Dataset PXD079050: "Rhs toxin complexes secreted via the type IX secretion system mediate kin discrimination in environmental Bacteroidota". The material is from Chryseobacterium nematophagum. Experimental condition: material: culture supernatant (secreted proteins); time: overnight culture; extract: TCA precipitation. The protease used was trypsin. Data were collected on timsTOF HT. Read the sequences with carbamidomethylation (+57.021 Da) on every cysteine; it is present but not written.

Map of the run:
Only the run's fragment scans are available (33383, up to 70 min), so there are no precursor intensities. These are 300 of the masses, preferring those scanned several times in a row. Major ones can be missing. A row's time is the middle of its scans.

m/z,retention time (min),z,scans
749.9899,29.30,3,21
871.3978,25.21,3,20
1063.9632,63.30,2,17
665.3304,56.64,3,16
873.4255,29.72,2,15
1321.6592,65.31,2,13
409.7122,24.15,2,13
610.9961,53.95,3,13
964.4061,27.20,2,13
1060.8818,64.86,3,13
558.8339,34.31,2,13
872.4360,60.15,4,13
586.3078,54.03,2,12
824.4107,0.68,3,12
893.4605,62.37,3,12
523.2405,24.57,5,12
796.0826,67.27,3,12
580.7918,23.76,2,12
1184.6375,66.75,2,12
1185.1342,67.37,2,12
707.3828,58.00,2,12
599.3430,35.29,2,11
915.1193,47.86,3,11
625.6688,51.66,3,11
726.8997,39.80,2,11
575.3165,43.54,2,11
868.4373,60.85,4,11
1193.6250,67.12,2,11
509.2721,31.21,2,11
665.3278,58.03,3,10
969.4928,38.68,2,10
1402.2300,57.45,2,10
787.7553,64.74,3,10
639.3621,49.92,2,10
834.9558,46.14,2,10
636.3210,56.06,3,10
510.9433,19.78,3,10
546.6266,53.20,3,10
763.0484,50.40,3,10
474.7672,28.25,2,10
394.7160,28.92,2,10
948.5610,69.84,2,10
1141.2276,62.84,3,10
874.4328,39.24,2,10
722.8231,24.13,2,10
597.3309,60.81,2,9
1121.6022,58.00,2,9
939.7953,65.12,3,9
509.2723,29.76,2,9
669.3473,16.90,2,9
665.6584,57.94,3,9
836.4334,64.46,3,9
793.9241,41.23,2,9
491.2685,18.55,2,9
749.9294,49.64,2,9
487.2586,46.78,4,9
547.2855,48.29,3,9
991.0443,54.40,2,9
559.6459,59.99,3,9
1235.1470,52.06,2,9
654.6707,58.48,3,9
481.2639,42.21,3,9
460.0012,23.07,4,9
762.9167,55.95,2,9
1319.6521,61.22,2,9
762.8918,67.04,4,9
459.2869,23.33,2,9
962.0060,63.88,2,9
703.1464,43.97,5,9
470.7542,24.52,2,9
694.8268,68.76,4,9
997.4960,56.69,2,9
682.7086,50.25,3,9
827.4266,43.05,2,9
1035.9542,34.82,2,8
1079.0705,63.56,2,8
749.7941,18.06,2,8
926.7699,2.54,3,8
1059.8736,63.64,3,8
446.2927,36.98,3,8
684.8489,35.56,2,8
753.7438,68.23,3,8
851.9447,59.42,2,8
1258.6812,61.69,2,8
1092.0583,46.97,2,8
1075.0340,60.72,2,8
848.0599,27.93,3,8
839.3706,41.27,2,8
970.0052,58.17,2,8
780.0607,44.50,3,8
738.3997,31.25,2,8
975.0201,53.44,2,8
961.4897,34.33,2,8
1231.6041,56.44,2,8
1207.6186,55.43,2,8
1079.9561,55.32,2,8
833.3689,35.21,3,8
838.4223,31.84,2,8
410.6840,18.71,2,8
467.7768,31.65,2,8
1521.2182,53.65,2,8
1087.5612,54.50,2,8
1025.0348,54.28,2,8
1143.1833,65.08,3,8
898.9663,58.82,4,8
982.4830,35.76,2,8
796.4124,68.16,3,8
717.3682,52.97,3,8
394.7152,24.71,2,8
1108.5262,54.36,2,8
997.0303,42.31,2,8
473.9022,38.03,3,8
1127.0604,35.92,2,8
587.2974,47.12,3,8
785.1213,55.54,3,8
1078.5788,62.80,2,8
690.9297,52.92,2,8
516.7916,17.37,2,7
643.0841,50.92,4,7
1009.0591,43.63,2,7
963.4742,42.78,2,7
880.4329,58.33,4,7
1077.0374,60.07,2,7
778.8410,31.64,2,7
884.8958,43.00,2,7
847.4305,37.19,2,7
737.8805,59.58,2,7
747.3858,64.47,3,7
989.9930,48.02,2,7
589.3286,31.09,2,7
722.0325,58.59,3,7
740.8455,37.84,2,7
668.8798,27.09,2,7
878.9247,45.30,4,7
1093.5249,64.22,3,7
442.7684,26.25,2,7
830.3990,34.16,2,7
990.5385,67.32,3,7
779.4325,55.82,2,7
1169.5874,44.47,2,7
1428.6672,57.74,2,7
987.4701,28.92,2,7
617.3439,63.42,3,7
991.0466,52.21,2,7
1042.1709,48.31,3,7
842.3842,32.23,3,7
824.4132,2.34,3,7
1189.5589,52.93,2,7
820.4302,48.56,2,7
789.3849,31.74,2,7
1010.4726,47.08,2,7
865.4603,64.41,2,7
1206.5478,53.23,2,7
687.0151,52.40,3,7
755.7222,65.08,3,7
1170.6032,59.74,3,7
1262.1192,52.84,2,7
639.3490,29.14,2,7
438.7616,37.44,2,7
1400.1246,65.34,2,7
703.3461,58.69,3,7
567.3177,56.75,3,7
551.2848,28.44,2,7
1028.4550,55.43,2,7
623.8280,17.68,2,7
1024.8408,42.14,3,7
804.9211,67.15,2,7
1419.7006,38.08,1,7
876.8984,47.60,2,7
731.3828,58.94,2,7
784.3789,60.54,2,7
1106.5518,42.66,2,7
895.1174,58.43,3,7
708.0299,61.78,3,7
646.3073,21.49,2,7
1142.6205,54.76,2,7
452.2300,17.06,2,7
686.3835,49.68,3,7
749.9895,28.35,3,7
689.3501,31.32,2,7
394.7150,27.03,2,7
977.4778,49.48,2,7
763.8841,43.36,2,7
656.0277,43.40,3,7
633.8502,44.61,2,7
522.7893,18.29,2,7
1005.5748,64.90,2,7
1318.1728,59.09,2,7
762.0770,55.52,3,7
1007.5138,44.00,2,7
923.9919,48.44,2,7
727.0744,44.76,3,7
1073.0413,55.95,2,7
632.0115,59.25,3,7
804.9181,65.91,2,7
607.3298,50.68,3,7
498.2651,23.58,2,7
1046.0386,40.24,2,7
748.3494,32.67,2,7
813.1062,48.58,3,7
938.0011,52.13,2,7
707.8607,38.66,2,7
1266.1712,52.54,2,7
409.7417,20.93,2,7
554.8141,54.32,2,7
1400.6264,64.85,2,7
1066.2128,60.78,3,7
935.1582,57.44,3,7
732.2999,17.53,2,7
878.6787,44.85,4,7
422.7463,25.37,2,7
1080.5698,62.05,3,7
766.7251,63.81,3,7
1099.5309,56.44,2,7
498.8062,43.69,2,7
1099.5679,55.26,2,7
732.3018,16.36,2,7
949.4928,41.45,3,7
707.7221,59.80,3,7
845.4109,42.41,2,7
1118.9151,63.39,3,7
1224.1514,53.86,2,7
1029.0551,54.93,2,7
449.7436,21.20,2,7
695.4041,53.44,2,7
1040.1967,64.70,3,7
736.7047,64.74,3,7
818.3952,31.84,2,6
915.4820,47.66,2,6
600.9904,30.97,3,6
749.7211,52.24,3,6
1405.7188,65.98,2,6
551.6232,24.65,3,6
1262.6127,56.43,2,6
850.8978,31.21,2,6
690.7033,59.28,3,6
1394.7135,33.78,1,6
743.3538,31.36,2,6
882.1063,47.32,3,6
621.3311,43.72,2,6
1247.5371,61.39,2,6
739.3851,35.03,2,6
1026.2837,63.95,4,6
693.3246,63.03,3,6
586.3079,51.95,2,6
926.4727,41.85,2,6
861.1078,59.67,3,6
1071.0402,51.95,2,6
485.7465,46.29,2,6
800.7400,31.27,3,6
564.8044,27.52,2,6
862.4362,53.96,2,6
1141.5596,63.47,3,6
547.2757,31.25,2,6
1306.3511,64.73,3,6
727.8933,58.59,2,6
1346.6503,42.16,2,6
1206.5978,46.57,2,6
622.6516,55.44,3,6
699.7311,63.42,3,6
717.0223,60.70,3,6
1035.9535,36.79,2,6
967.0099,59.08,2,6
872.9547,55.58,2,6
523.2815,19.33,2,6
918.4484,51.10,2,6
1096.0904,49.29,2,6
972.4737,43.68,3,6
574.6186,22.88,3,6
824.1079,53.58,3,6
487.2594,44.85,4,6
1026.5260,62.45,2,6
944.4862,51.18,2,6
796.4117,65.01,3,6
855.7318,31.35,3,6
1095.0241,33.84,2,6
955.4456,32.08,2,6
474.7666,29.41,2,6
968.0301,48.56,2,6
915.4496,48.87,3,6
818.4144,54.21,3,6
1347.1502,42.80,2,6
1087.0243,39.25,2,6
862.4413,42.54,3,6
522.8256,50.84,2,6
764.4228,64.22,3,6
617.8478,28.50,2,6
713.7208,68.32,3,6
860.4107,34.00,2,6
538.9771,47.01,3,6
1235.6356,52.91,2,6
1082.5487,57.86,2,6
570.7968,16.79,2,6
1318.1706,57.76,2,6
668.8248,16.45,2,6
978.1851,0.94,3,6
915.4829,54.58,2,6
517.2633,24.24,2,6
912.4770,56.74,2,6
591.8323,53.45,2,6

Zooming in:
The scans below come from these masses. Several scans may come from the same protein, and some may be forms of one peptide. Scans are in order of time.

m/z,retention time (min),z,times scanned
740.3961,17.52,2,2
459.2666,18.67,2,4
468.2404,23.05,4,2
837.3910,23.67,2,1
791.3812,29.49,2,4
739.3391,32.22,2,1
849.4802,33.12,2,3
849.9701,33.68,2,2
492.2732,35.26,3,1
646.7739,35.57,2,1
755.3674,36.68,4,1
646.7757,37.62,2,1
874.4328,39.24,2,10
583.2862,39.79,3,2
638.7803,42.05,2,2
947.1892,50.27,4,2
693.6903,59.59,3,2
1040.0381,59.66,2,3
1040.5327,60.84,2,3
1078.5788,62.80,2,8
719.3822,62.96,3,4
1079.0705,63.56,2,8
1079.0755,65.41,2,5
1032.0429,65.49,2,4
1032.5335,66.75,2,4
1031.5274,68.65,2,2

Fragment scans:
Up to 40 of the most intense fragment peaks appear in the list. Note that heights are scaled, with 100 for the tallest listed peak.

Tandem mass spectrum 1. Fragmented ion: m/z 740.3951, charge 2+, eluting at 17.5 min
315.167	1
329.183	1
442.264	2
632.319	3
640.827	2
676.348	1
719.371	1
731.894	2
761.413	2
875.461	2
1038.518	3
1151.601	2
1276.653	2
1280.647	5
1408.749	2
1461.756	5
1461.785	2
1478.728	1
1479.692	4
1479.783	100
Sequence: AKELYNKNSVEGK (confidence 99%)
Source protein: Peptidase S8 (D1632_14605, A0A3M7L7S0)
Peak identities:
761.413: y7
875.461: y8
1038.518: y9
1151.601: y10
1280.647: y11
640.827: y11(2+)
1408.749: y12
329.183: b3
442.264: b4
719.371: b6
1276.653: b11
315.167: y3-H2O
632.319: y11-NH3(2+)
1479.783: p

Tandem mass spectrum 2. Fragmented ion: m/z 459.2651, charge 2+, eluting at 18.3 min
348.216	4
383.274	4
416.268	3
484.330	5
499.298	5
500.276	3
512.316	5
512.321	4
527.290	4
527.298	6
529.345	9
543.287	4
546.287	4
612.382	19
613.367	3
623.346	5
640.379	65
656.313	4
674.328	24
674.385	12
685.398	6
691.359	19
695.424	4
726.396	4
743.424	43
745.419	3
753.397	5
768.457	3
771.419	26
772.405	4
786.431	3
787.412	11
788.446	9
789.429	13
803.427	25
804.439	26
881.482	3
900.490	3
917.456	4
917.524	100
Sequence: LIREQMK (confidence 99%)
Source protein: Peptidase S8 (D1632_14605, A0A3M7L7S0)
Peak identities:
691.359: y5
804.439: y6
383.274: b3
512.321: b4
640.379: b5
771.419: b6
674.328: y5-NH3
786.431: y6-H2O
787.412: y6-NH3
623.346: b5-NH3
612.382: a5
743.424: a6
917.524: p
527.298: int(IREQ)

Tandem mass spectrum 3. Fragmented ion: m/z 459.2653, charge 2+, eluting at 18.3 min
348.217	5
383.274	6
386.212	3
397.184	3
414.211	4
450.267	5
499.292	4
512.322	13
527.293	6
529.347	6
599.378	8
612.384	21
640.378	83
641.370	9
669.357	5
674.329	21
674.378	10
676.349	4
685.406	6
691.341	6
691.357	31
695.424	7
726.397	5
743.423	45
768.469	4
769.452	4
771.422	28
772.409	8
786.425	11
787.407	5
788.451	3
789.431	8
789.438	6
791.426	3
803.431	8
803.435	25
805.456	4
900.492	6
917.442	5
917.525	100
Same precursor as scan 2 and at about the same time. Recurring here: that scan's b3, b4, b5, b6 and y5.
Sequence: LIREQMK (confidence 95%)
Source protein: Peptidase S8 (D1632_14605, A0A3M7L7S0)
Peak identities:
691.357: y5
383.274: b3
512.322: b4
640.378: b5
771.422: b6
386.212: b6(2+)
674.329: y5-NH3
786.425: y6-H2O
787.407: y6-NH3
612.384: a5
743.423: a6
450.267: p-H2O(2+)
917.525: p
414.211: int(REQ)
527.293: int(IREQ)

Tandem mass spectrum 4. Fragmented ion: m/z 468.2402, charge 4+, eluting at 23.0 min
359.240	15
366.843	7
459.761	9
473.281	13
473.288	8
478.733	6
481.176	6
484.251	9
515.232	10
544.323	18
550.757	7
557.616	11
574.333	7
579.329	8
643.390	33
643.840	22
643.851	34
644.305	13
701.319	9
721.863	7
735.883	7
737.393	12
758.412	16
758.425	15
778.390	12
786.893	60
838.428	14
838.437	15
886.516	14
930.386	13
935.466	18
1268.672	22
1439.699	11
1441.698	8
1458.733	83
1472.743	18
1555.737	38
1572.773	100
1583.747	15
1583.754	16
Sequence: TVPNGDERDKDVANAIR (confidence 99%)
Source protein: Peptidase S8 (D1632_14605, A0A3M7L7S0)
Peak identities:
359.240: y3
473.281: y4
544.323: y5
643.390: y6
758.412: y7
886.516: y8
579.329: y10(2+)
643.840: y11(2+)
1458.733: y13
1572.773: y14
786.893: y14(2+)
1268.672: y11-H2O
1441.698: y13-NH3
1555.737: y14-NH3
778.390: y14-NH3(2+)

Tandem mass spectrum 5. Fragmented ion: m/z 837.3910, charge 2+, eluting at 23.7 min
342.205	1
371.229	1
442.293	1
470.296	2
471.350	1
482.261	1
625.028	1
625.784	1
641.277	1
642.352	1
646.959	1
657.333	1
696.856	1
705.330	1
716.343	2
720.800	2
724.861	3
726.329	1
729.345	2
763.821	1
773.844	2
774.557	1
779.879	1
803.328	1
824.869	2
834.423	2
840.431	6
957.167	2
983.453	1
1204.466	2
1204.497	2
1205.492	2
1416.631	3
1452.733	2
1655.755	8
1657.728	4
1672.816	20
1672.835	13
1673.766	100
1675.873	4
Sequence: KEIVGDNYNDYSEK (confidence 90%)
Source protein: Peptidase S8 (D1632_14605, A0A3M7L7S0)
Peak identities:
641.277: y5
1204.466: y10
1416.631: y12
371.229: b3
470.296: b4
642.352: b6
1673.766: p

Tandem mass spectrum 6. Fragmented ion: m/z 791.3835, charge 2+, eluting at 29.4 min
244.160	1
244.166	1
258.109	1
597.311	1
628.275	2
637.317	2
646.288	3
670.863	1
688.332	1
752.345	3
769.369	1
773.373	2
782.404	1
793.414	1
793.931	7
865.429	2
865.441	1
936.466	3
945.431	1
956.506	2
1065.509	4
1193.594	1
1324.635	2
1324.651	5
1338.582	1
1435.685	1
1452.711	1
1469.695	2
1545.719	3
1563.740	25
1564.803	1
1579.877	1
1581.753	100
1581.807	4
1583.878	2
Sequence: EQMKEAIDEYTPK (confidence 99%)
Source protein: Peptidase S8 (D1632_14605, A0A3M7L7S0)
Peak identities:
244.166: y2
637.317: y5
752.345: y6
865.429: y7
936.466: y8
1065.509: y9
1193.594: y10
597.311: y10(2+)
1324.651: y11
1452.711: y12
258.109: b2
646.288: b5
945.431: b8
1338.582: b11
1435.685: y12-NH3
628.275: b5-H2O
1581.753: p

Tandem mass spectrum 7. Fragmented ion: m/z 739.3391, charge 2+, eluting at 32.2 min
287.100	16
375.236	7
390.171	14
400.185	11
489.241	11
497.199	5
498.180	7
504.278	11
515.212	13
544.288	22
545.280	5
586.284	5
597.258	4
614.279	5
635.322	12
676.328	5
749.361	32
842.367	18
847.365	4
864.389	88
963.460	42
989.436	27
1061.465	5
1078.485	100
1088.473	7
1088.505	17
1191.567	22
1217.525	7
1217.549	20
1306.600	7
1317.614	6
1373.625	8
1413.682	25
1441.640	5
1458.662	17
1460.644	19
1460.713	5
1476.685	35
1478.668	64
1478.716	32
Sequence: NGDIDVDNMEVTR (confidence 99%)
Source protein: Peptidase S8 (D1632_14605, A0A3M7L7S0)
Peak identities:
375.236: y3
504.278: y4
635.322: y5
749.361: y6
864.389: y7
963.460: y8
1078.485: y9
1191.567: y10
1306.600: y11
287.100: b3
400.185: b4
515.212: b5
614.279: b6
847.365: y7-NH3
1061.465: y9-NH3
497.199: b5-H2O
498.180: b5-NH3
597.258: b6-NH3
586.284: a6

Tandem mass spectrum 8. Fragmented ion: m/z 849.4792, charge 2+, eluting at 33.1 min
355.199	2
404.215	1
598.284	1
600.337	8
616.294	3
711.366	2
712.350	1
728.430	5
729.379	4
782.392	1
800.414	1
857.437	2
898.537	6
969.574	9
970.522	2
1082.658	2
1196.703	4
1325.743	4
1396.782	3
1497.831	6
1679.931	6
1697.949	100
Sequence: SLTAENIAGIKPVEQK (confidence 99%)
Source protein: Peptidase S8 (D1632_14605, A0A3M7L7S0)
Peak identities:
404.215: y3
600.337: y5
728.430: y6
898.537: y8
969.574: y9
1082.658: y10
1196.703: y11
1325.743: y12
1396.782: y13
1497.831: y14
616.294: b6
729.379: b7
800.414: b8
857.437: b9
970.522: b10
355.199: b4-H2O
598.284: b6-H2O
711.366: b7-H2O
712.350: b7-NH3
1697.949: p

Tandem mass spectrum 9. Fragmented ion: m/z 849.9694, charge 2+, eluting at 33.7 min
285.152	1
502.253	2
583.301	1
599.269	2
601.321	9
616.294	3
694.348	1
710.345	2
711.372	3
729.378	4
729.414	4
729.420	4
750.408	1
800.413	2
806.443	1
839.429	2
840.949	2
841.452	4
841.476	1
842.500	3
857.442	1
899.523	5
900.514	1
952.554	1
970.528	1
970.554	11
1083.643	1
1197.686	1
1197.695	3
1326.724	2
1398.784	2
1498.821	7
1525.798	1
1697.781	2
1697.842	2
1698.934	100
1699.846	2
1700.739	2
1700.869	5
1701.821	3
Compared with scan 8, the neutral mass is about 0.98 Da heavier. Recurring here: that scan's b6, b7, b8, b9 and b10. Moved by the same mass: that scan's y5 to 601.321, y6 to 729.414, y8 to 899.523, y9 to 970.554, y10 to 1083.643.
Sequence: SLTAENIAGIKPVEQ(deam)K (confidence 95%)
Source protein: Peptidase S8 (D1632_14605, A0A3M7L7S0)
Peak identities:
601.321: y5
729.414: y6
842.500: y7
899.523: y8
970.554: y9
1083.643: y10
1197.686: y11
1326.724: y12
1498.821: y14
806.443: y15(2+)
502.253: b5
616.294: b6
729.378: b7
800.413: b8
857.442: b9
970.528: b10
583.301: y5-H2O
952.554: y9-H2O
599.269: b6-NH3
711.372: b7-H2O
839.429: b9-H2O
841.452: p-NH3(2+)
1698.934: p

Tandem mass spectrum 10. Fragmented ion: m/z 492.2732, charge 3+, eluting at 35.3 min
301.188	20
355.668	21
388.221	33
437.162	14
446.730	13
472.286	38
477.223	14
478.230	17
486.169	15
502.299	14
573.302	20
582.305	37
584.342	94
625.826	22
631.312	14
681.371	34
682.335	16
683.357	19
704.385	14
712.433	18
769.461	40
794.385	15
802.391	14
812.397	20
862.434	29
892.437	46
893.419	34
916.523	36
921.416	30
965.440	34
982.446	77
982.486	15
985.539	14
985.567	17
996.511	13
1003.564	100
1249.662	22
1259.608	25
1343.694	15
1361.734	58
Sequence: ILNMSFGKPVSPGK (confidence 99%)
Source protein: Peptidase S8 (D1632_14605, A0A3M7L7S0)
Peak identities:
301.188: y3
388.221: y4
584.342: y6
712.433: y7
769.461: y8
916.523: y9
1003.564: y10
1361.734: y13
681.371: y13(2+)
985.539: y10-H2O

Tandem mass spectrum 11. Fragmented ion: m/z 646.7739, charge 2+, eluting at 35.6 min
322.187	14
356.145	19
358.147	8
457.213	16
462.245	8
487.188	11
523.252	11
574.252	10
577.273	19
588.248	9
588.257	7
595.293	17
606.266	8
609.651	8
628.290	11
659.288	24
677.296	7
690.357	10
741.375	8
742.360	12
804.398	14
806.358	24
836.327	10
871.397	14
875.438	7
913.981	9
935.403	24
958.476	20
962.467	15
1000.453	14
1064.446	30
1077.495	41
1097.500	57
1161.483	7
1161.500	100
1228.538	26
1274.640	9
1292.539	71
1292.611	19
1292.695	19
Sequence: MPEEFAMYM(ox)K (confidence 98%)
Source protein: Peptidase S8 (D1632_14605, A0A3M7L7S0)
Peak identities:
457.213: y3
588.248: y4
659.288: y5
806.358: y6
935.403: y7
1064.446: y8
1161.500: y9
358.147: b3
487.188: b4
836.327: b7
595.293: y5-CH4SO
742.360: y6-CH4SO
1000.453: y8-CH4SO
1097.500: y9-CH4SO
1292.539: p
356.145: int(PEE)
574.252: int(PEEFA)
Probable co-eluting peptide: TLDSANIDWTR (2+), giving y3 462.245, y4 577.273, y5 690.357, y6 804.398, y7 875.438, y8 962.467, y9 1077.495

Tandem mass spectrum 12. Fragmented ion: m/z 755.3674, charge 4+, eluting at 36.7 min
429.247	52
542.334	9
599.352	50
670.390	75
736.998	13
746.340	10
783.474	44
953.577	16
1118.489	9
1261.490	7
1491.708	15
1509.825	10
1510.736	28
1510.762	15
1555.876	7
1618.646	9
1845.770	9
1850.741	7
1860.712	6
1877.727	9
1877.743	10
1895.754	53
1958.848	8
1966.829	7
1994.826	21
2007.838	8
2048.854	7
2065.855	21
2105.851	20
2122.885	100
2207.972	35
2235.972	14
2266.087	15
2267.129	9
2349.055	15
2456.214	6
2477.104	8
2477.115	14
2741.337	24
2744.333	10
Sequence: NYGNNHYEGPDAMHGTHVAGIIAGLPQGK (confidence 90%)
Source protein: Peptidase S8 (D1632_14605, A0A3M7L7S0)
Peak identities:
429.247: y4
542.334: y5
599.352: y6
670.390: y7
783.474: y8
953.577: y10
1555.876: y16
2456.214: y24
2741.337: y27
1261.490: b11
1895.754: b17
1994.826: b18
2065.855: b19
2122.885: b20
2235.972: b21
1118.489: b21(2+)
2349.055: b22
2477.104: b24
1877.743: b17-H2O
2048.854: b19-NH3
2105.851: b20-NH3
1966.829: a18
2207.972: a21

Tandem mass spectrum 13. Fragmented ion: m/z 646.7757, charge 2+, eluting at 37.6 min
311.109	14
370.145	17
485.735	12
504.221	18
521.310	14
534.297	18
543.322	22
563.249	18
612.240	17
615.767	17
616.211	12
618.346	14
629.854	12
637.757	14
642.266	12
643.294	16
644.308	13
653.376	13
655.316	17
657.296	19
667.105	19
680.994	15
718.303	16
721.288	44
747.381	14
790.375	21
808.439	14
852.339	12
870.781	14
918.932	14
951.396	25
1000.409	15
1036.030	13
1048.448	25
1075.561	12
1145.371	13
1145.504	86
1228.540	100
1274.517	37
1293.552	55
Sequence: M(ox)PEEFAMYMK (confidence 99%)
Source protein: Peptidase S8 (D1632_14605, A0A3M7L7S0)
Peak identities:
643.294: y5
790.375: y6
1048.448: y8
1145.504: y9
721.288: b6
852.339: b7
951.396: b8-CH4SO
637.757: p-H2O(2+)

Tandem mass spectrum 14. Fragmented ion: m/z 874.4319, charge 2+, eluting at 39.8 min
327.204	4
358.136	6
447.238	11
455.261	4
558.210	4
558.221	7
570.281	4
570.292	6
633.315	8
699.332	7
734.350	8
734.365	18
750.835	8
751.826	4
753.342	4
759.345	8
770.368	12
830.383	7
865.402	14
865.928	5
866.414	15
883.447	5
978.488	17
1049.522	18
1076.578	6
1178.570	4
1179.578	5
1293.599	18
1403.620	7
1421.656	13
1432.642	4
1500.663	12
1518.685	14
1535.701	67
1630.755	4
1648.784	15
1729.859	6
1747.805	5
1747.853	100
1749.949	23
Sequence: VINQDEALMTWYHK (confidence 99%)
Source protein: Peptidase S8 (D1632_14605, A0A3M7L7S0)
Peak identities:
447.238: y3
633.315: y4
734.365: y5
865.402: y6
978.488: y7
1049.522: y8
1178.570: y9
1293.599: y10
1421.656: y11
1535.701: y12
1648.784: y13
327.204: b3
455.261: b4
570.292: b5
699.332: b6
770.368: b7
883.447: b8
1518.685: y12-NH3
759.345: y12-H2O(2+)
1630.755: y13-H2O
753.342: b7-NH3
1747.853: p
358.136: int(NQD)
1179.578: y9 isotope

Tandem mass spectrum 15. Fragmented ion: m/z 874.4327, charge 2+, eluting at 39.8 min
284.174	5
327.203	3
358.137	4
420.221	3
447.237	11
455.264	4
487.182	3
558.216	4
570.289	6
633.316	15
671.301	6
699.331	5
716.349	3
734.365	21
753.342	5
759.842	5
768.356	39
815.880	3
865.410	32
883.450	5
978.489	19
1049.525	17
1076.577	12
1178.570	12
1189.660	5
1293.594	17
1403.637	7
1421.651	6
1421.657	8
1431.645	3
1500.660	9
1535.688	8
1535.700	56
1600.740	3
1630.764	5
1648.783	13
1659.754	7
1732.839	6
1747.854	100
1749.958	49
Same precursor as scan 14 and at about the same time. Shared peaks include that scan's y6, y7, y8, y9, y10, y11, y12 and y13.
Sequence: VINQDEALMTWYHK (confidence 99%)
Source protein: Peptidase S8 (D1632_14605, A0A3M7L7S0)
Peak identities:
284.174: y2
447.237: y3
633.316: y4
734.365: y5
865.410: y6
978.489: y7
1049.525: y8
1178.570: y9
1293.594: y10
1421.651: y11
1535.700: y12
768.356: y12(2+)
1648.783: y13
327.203: b3
455.264: b4
570.289: b5
699.331: b6
883.450: b8
716.349: y5-H2O
1403.637: y11-H2O
759.842: y12-NH3(2+)
1630.764: y13-H2O
753.342: b7-NH3
1747.854: p
358.137: int(NQD)
487.182: int(NQDE)

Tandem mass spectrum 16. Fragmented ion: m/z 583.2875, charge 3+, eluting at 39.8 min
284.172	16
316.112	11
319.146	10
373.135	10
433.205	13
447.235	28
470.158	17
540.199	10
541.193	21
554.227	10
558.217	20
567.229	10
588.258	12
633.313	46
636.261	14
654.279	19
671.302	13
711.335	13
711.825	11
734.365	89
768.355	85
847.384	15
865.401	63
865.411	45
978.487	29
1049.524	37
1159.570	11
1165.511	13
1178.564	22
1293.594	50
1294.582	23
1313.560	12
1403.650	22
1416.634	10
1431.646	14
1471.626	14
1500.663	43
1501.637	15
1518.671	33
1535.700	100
Same neutral mass as scan 14, at another charge and at about the same time. The peaks in common include scan 14's y4, y5, y6, y7, y8, y9, y10 and y12.
Sequence: VINQDEALMTWYHK (confidence 99%)
Source protein: Peptidase S8 (D1632_14605, A0A3M7L7S0)
Peak identities:
284.172: y2
447.235: y3
633.313: y4
734.365: y5
865.401: y6
433.205: y6(2+)
978.487: y7
1049.524: y8
1178.564: y9
1293.594: y10
711.335: y11(2+)
1535.700: y12
768.355: y12(2+)
847.384: y6-H2O
1403.650: y11-H2O
1518.671: y12-NH3
316.112: int(DEA)
373.135: int(QDE)
588.258: int(TWYH)

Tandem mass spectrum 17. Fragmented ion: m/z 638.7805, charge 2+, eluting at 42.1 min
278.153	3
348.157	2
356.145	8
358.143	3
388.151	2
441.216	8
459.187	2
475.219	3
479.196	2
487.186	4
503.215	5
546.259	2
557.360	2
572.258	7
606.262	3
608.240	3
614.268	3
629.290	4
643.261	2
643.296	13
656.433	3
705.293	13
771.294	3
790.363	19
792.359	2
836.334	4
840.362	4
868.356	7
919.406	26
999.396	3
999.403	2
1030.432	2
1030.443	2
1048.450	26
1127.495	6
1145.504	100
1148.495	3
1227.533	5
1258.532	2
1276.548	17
Relative to scan 11, this peptide measures about 15.99 Da lighter. The peaks in common include that scan's b3, b4 and b7. Moved by the same mass: that scan's y3 to 441.216, y4 to 572.258, y5 to 643.296, y6 to 790.363, y7 to 919.406.
Sequence: MPEEFAMYMK (confidence 99%)
Source protein: Peptidase S8 (D1632_14605, A0A3M7L7S0)
Peak identities:
278.153: y2
441.216: y3
572.258: y4
643.296: y5
790.363: y6
919.406: y7
1048.450: y8
1145.504: y9
358.143: b3
487.186: b4
705.293: b6
836.334: b7
999.396: b8
1030.432: y8-H2O
1127.495: y9-H2O
1276.548: p
348.157: int(EFA)
356.145: int(PEE)
479.196: int(EFAM)
503.215: int(PEEF)

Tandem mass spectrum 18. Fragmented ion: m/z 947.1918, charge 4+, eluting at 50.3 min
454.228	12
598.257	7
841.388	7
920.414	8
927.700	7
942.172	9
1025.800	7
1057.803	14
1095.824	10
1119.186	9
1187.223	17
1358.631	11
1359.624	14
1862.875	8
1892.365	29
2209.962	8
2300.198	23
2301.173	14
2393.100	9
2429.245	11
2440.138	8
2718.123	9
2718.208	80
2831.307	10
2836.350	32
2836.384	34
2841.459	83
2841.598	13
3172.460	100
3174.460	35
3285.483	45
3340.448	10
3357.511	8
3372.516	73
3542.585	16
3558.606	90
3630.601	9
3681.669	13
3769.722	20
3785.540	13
Sequence: NIWSNPNEIPNNGKDDDGNGYIDDIHGWNFIGGK (confidence 90%)
Source protein: Peptidase S8 (D1632_14605, A0A3M7L7S0)
Peak identities:
1358.631: y12
1862.875: y17
2393.100: y22
2718.208: y25
1359.624: y25(2+)
2831.307: y26
1057.803: y29(3+)
3285.483: y30
1095.824: y30(3+)
3372.516: y31
3558.606: y32
598.257: b5-NH3
454.228: int(PNEI)

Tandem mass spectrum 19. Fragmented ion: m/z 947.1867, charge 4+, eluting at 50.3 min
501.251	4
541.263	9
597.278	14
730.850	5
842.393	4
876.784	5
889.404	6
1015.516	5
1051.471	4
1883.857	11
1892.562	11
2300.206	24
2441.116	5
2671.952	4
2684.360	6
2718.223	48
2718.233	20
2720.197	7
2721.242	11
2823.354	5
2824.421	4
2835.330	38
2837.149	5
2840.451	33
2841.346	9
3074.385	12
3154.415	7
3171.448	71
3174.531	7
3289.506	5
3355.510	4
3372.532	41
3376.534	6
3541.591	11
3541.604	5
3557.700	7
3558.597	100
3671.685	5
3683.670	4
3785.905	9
The same precursor as scan 18 and at about the same time. Recurring here: scan 18's y25, y31 and y32.
Sequence: NIWSNPNEIPNNGKDDDGNGYIDDIHGWNFIGGK (confidence 60%)
Source protein: Peptidase S8 (D1632_14605, A0A3M7L7S0), if the peptide is right
Peak identities:
1015.516: y9
2718.223: y25
3074.385: y28
3171.448: y29
3372.532: y31
3558.597: y32
3671.685: y33
501.251: b4
3154.415: y29-NH3
3355.510: y31-NH3
3541.591: y32-NH3
597.278: b5-H2O
1051.471: b9-NH3

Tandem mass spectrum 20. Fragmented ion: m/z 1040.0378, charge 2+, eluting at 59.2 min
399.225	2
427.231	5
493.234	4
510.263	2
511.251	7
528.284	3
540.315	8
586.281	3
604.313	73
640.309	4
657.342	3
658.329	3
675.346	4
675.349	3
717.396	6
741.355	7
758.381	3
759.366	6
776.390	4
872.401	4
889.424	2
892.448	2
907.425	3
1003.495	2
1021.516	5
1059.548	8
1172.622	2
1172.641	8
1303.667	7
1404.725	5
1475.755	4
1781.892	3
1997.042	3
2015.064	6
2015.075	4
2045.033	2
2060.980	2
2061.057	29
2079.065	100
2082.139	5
Sequence: QGLQTFTMINDLIPNM(ox)VK (confidence 90%)
Source protein: Peptidase S8 (D1632_14605, A0A3M7L7S0)
Peak identities:
604.313: y5
717.396: y6
1059.548: y9
1172.641: y10
1303.667: y11
1404.725: y12
427.231: b4
528.284: b5
675.346: b6
776.390: b7
907.425: b8
1475.755: b13
540.315: y5-CH4SO
510.263: b5-H2O
511.251: b5-NH3
657.342: b6-H2O
658.329: b6-NH3
758.381: b7-H2O
759.366: b7-NH3
889.424: b8-H2O
1003.495: b9-NH3
2079.065: p

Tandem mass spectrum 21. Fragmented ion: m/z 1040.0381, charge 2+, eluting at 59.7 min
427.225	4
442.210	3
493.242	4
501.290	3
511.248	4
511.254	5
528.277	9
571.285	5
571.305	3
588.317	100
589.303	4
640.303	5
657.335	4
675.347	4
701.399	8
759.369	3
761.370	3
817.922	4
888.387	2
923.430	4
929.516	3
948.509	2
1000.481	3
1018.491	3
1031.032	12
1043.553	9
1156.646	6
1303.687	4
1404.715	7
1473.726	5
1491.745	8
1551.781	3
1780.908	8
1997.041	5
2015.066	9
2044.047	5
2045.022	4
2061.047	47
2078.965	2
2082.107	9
Same precursor as scan 20 and at about the same time. A modification may sit on another residue here, which would move the fragments between the two sites. The peaks in common include that scan's b4, b5, b6, y11 and y12.
Sequence: QGLQTFTM(ox)INDLIPNMVK (confidence 99%)
Source protein: Peptidase S8 (D1632_14605, A0A3M7L7S0)
Peak identities:
588.317: y5
701.399: y6
929.516: y8
1043.553: y9
1156.646: y10
1303.687: y11
1404.715: y12
1551.781: y13
1780.908: y15
427.225: b4
528.277: b5
675.347: b6
923.430: b8
1491.745: b13
571.285: y5-NH3
817.922: y14-H2O(2+)
511.254: b5-NH3
657.335: b6-H2O
759.369: b7-NH3
1018.491: b9-H2O
1473.726: b13-H2O
1031.032: p-H2O(2+)
442.210: int(PNMV)

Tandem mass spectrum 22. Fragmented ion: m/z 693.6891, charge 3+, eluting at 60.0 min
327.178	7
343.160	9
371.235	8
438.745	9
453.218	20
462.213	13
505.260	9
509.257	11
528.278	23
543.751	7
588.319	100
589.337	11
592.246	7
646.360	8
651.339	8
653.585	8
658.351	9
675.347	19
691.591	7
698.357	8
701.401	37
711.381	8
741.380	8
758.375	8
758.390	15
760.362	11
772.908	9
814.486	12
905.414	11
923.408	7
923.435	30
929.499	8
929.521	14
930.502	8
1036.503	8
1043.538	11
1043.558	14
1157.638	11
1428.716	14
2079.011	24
Same neutral mass as scan 21, in a different charge state and at about the same time. Shared peaks include scan 21's b5, b6, b8, y5, y6, y8 and y9.
Sequence: QGLQTFTM(ox)INDLIPNMVK (confidence 90%)
Source protein: Peptidase S8 (D1632_14605, A0A3M7L7S0)
Peak identities:
588.319: y5
701.401: y6
814.486: y7
929.521: y8
1043.558: y9
528.278: b5
675.347: b6
923.435: b8
1036.503: b9
758.390: b7-H2O
905.414: b8-H2O
343.160: int(IND)

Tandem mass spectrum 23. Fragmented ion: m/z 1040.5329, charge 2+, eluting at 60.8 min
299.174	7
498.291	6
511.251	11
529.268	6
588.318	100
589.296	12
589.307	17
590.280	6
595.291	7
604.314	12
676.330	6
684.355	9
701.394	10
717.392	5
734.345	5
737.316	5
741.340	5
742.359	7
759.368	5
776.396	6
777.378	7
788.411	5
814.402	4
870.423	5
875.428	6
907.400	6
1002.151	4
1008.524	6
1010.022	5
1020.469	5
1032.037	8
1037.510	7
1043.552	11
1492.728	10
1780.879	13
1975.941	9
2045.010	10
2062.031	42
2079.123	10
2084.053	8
Against scan 21, this peptide measures about 0.99 Da heavier. Shared peaks include scan 21's y5, y6 and y9. Moved by the same mass: scan 21's b5 to 529.268, b6 to 676.330, b13 to 1492.728.
Sequence: QGLQ(deam)TFTM(ox)INDLIPNMVK (confidence 75%); else Q(deam)GLQTFTM(ox)INDLIPNMVK (confidence 15%)
Source protein: Peptidase S8 (D1632_14605, A0A3M7L7S0)
Peak identities under the best match:
588.318: y5
701.394: y6
1043.552: y9
776.396: y13(2+)
299.174: b3
529.268: b5
676.330: b6
777.378: b7
1037.510: b9
1492.728: b13
511.251: b5-H2O
759.368: b7-H2O
907.400: b8-NH3
1020.469: b9-NH3
1008.524: p-CH4SO(2+)

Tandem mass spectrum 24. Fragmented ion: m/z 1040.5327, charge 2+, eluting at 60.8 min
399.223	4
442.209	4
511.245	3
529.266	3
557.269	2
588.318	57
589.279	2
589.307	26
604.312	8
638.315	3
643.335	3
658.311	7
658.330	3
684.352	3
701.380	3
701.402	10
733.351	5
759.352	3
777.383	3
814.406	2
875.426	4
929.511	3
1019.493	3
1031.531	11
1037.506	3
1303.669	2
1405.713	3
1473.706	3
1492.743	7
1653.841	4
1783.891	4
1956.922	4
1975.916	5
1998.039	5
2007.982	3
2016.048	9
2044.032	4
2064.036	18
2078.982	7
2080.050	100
Sequence: QGLQ(deam)TFTM(ox)INDLIPNMVK (confidence 40%); else Q(deam)GLQTFTM(ox)INDLIPNMVK (confidence 30%)
Source protein: Peptidase S8 (D1632_14605, A0A3M7L7S0), if the peptide is right
Peak identities under the best match:
588.318: y5
701.402: y6
929.511: y8
1303.669: y11
529.266: b5
777.383: b7
1037.506: b9
1492.743: b13
643.335: y11-H2O(2+)
511.245: b5-H2O
658.311: b6-H2O
759.352: b7-H2O
1019.493: b9-H2O
1031.531: p-H2O(2+)
2080.050: p

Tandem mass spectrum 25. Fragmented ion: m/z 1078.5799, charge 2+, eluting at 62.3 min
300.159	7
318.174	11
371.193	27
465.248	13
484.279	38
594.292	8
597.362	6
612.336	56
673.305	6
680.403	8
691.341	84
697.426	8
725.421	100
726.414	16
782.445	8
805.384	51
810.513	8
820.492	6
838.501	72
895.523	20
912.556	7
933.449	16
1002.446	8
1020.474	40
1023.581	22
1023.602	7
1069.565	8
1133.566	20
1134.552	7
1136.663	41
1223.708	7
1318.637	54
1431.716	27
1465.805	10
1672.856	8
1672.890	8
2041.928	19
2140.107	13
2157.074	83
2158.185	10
Sequence: DAIALQILGQISQNPEFNGK (confidence 99%)
Source protein: Peptidase S8 (D1632_14605, A0A3M7L7S0)
Peak identities:
318.174: y3
465.248: y4
594.292: y5
691.341: y6
805.384: y7
933.449: y8
1020.474: y9
1133.566: y10
1318.637: y12
1431.716: y13
1672.856: y15
300.159: b3
371.193: b4
484.279: b5
612.336: b6
725.421: b7
838.501: b8
895.523: b9
1023.581: b10
1136.663: b11
1223.708: b12
1465.805: b14
1002.446: y9-H2O
820.492: b8-H2O
697.426: a7
810.513: a8
1069.565: p-H2O(2+)

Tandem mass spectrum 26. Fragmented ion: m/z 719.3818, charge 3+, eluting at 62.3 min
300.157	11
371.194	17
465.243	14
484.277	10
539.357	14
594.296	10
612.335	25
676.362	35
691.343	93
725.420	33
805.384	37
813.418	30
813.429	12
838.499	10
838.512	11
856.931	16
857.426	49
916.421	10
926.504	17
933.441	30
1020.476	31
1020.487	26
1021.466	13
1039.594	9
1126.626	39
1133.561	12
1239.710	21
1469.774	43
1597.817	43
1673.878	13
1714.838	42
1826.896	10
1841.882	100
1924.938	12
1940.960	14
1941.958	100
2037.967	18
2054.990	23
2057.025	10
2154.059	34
Same neutral mass as scan 25, at another charge and at about the same time. Shared peaks include scan 25's b8, y4, y5, y6, y7, y8, y9 and y10.
Sequence: DAIALQILGQISQNPEFNGK (confidence 99%)
Source protein: Peptidase S8 (D1632_14605, A0A3M7L7S0)
Peak identities:
465.243: y4
594.296: y5
691.343: y6
805.384: y7
933.441: y8
1020.476: y9
1133.561: y10
300.157: b3
371.194: b4
484.277: b5
612.335: b6
725.420: b7
838.499: b8
916.421: y8-NH3
1673.878: b16-H2O

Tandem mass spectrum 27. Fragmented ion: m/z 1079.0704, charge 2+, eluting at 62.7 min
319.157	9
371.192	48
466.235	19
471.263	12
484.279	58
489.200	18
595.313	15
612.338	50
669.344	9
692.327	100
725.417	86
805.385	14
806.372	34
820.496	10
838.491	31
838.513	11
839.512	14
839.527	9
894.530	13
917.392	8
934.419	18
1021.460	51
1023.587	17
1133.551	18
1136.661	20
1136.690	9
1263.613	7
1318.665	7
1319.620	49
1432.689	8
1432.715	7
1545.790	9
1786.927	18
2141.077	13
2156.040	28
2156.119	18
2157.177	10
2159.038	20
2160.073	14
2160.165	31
Relative to scan 25, this peptide measures about 0.98 Da heavier. The peaks in common include scan 25's b4, b5, b6, b7, b8, b10 and b11. Moved by the same mass: scan 25's y3 to 319.157, y4 to 466.235, y6 to 692.327, y7 to 806.372, y8 to 934.419.
Sequence: DAIALQILGQISQNPEFN(deam)GK (confidence 95%)
Source protein: Peptidase S8 (D1632_14605, A0A3M7L7S0)
Peak identities:
319.157: y3
466.235: y4
692.327: y6
806.372: y7
934.419: y8
1021.460: y9
1319.620: y12
1432.715: y13
1545.790: y14
1786.927: y16
371.192: b4
484.279: b5
612.338: b6
725.417: b7
838.513: b8
1023.587: b10
1136.661: b11
917.392: y8-NH3
595.313: b6-NH3
820.496: b8-H2O
489.200: int(PEFN(deam))

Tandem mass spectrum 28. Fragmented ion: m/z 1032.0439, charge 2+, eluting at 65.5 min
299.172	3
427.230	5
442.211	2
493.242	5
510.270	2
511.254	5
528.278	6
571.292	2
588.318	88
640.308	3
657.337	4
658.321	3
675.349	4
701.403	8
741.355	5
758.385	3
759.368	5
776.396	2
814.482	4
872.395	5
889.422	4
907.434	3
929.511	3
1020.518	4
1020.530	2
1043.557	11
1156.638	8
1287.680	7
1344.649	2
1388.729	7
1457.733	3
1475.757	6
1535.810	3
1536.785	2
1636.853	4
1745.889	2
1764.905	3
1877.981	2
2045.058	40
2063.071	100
Against scan 22, this peptide measures about 15.97 Da lighter. Recurring here: that scan's b5, b6, y5, y6, y7, y8 and y9. Shifted by that mass: scan 22's b9 to 1020.518.
Sequence: QGLQTFTMINDLIPNMVK (confidence 99%)
Source protein: Peptidase S8 (D1632_14605, A0A3M7L7S0)
Peak identities:
588.318: y5
701.403: y6
814.482: y7
929.511: y8
1043.557: y9
1156.638: y10
1287.680: y11
1388.729: y12
1535.810: y13
1636.853: y14
1764.905: y15
1877.981: y16
299.172: b3
427.230: b4
528.278: b5
675.349: b6
776.396: b7
907.434: b8
1020.518: b9
1475.757: b13
571.292: y5-NH3
510.270: b5-H2O
511.254: b5-NH3
657.337: b6-H2O
658.321: b6-NH3
758.385: b7-H2O
759.368: b7-NH3
889.422: b8-H2O
2063.071: p
442.211: int(PNMV)

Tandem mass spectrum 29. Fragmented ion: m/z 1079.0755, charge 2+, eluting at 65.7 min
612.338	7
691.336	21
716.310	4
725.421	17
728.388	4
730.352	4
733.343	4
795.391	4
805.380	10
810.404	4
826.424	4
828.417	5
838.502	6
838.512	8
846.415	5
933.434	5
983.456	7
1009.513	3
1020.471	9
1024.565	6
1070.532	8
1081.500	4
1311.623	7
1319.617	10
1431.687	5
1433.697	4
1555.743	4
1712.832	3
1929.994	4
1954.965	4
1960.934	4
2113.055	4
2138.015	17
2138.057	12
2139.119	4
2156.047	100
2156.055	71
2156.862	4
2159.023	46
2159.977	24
Same precursor as scan 27, but 3 min later. A modification may sit on another residue here, which would move the fragments between the two sites. Recurring here: that scan's b6, b7, b8 and y12.
Sequence: DAIALQILGQ(deam)ISQNPEFNGK (confidence 85%)
Source protein: Peptidase S8 (D1632_14605, A0A3M7L7S0)
Peak identities:
691.336: y6
805.380: y7
933.434: y8
1020.471: y9
1319.617: y12
612.338: b6
725.421: b7
838.502: b8
1024.565: b10
828.417: y15-H2O(2+)
1070.532: p-NH3(2+)

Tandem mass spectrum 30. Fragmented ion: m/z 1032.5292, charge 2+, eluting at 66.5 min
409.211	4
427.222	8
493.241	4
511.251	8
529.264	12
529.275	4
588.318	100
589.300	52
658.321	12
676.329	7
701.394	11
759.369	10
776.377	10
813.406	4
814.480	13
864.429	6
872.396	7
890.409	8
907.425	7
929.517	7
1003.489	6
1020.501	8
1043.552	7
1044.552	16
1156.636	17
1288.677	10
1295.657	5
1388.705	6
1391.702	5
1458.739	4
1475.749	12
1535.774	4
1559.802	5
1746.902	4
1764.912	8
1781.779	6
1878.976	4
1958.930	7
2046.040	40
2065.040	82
Sequence: QGLQTFTMINDLIPNMVK as its M+1 isotope (confidence 90%)
Source protein: Peptidase S8 (D1632_14605, A0A3M7L7S0)
Peak identities:
588.318: y5
701.394: y6
814.480: y7
929.517: y8
1043.552: y9
1156.636: y10
1388.705: y12
1535.774: y13
1764.912: y15
427.222: b4
776.377: b7
907.425: b8
1020.501: b9
1475.749: b13
1746.902: y15-H2O
409.211: b4-H2O
511.251: b5-NH3
658.321: b6-NH3
759.369: b7-NH3
890.409: b8-NH3
1003.489: b9-NH3
1458.739: b13-NH3
493.241: int(FTMI)
1044.552: y9 isotope

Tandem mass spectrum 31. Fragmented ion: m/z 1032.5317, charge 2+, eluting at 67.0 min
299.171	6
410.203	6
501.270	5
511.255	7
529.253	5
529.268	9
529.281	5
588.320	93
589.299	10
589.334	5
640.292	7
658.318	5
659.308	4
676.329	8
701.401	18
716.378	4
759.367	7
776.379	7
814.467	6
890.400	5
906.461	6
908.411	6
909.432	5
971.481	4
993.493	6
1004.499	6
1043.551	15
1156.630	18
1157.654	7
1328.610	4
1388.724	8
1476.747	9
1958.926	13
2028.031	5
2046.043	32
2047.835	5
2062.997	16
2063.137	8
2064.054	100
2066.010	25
Against scan 28, the neutral mass is about 0.98 Da heavier. Shared peaks include scan 28's b3, y5, y6, y9, y10 and y12. Shifted by that mass: scan 28's b6 to 676.329, b8 to 908.411, b13 to 1476.747.
Sequence: QGLQ(deam)TFTMINDLIPNMVK (confidence 80%); else Q(deam)GLQTFTMINDLIPNMVK (confidence 10%)
Source protein: Peptidase S8 (D1632_14605, A0A3M7L7S0)
Peak identities under the best match:
588.320: y5
701.401: y6
1043.551: y9
1156.630: y10
1388.724: y12
299.171: b3
529.268: b5
676.329: b6
908.411: b8
1476.747: b13
410.203: b4-H2O
511.255: b5-H2O
658.318: b6-H2O
659.308: b6-NH3
759.367: b7-H2O
890.400: b8-H2O
2064.054: p

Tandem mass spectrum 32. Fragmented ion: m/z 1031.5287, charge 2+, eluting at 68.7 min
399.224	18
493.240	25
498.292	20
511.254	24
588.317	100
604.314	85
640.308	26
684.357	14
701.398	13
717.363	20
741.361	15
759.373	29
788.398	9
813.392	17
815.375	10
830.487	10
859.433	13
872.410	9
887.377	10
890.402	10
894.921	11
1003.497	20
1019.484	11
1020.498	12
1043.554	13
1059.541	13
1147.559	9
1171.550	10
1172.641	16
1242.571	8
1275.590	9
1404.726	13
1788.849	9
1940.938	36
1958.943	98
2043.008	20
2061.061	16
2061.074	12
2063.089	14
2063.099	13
Relative to scan 20, the neutral mass is about 17.02 Da lighter. Shared peaks include that scan's y5, y9, y10 and y12. Moved by the same mass: that scan's b5 to 511.254, b7 to 759.373, b8 to 890.402.
Sequence: (pyro)-QGLQTFTMINDLIPNM(ox)VK (confidence 90%)
Source protein: Peptidase S8 (D1632_14605, A0A3M7L7S0)
Peak identities:
604.314: y5
830.487: y7
1059.541: y9
1172.641: y10
1404.726: y12
511.254: b5
759.373: b7
890.402: b8
1003.497: b9
493.240: b5-H2O
640.308: b6-H2O
741.361: b7-H2O
872.410: b8-H2O

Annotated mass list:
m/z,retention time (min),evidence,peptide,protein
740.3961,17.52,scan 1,AKELYNKNSVEGK,Peptidase S8 (A0A3M7L7S0)
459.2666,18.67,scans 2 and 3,LIREQMK,Peptidase S8 (A0A3M7L7S0)
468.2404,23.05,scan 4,TVPNGDERDKDVANAIR,Peptidase S8 (A0A3M7L7S0)
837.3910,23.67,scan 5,KEIVGDNYNDYSEK,Peptidase S8 (A0A3M7L7S0)
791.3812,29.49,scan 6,EQMKEAIDEYTPK,Peptidase S8 (A0A3M7L7S0)
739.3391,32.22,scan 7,NGDIDVDNMEVTR,Peptidase S8 (A0A3M7L7S0)
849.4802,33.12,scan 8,SLTAENIAGIKPVEQK,Peptidase S8 (A0A3M7L7S0)
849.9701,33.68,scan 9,SLTAENIAGIKPVEQ(deam)K,Peptidase S8 (A0A3M7L7S0)
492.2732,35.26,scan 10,ILNMSFGKPVSPGK,Peptidase S8 (A0A3M7L7S0)
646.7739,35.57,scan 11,MPEEFAMYM(ox)K,Peptidase S8 (A0A3M7L7S0)
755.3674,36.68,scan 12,NYGNNHYEGPDAMHGTHVAGIIAGLPQGK,Peptidase S8 (A0A3M7L7S0)
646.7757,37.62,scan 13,M(ox)PEEFAMYMK,Peptidase S8 (A0A3M7L7S0)
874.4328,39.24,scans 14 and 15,VINQDEALMTWYHK,Peptidase S8 (A0A3M7L7S0)
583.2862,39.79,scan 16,VINQDEALMTWYHK,Peptidase S8 (A0A3M7L7S0)
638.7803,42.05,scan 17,MPEEFAMYMK,Peptidase S8 (A0A3M7L7S0)
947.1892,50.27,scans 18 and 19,NIWSNPNEIPNNGKDDDGNGYIDDIHGWNFIGGK,Peptidase S8 (A0A3M7L7S0)
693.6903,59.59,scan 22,QGLQTFTM(ox)INDLIPNMVK,Peptidase S8 (A0A3M7L7S0)
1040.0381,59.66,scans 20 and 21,QGLQTFTM(ox)INDLIPNMVK,Peptidase S8 (A0A3M7L7S0)
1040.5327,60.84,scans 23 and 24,QGLQ(deam)TFTM(ox)INDLIPNMVK (site uncertain),Peptidase S8 (A0A3M7L7S0)
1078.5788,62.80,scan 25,DAIALQILGQISQNPEFNGK,Peptidase S8 (A0A3M7L7S0)
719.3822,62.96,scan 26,DAIALQILGQISQNPEFNGK,Peptidase S8 (A0A3M7L7S0)
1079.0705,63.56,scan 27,DAIALQILGQISQNPEFN(deam)GK,Peptidase S8 (A0A3M7L7S0)
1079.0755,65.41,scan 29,DAIALQILGQ(deam)ISQNPEFNGK,Peptidase S8 (A0A3M7L7S0)
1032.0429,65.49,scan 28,QGLQTFTMINDLIPNMVK,Peptidase S8 (A0A3M7L7S0)
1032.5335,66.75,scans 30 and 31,QGLQTFTMINDLIPNMVK as its M+1 isotope,Peptidase S8 (A0A3M7L7S0)
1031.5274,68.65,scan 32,(pyro)-QGLQTFTMINDLIPNM(ox)VK,Peptidase S8 (A0A3M7L7S0)

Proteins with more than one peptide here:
- Scans 1, 2, 3, 4, 5, 6, 7, 8, 9, 10, 11, 12, 13, 14, 15, 16, 17, 18, 20, 21, 22, 23, 25, 26, 27, 28, 29, 30, 31 and 32: 14 peptides of Peptidase S8 (D1632_14605, A0A3M7L7S0). These scans cover residues 26-39, 87-133, 157-197, 203-238, 246-261, 273-315, 333-349 and 358-371 of its 556 residues. Scans 19 and 24 may belong here too.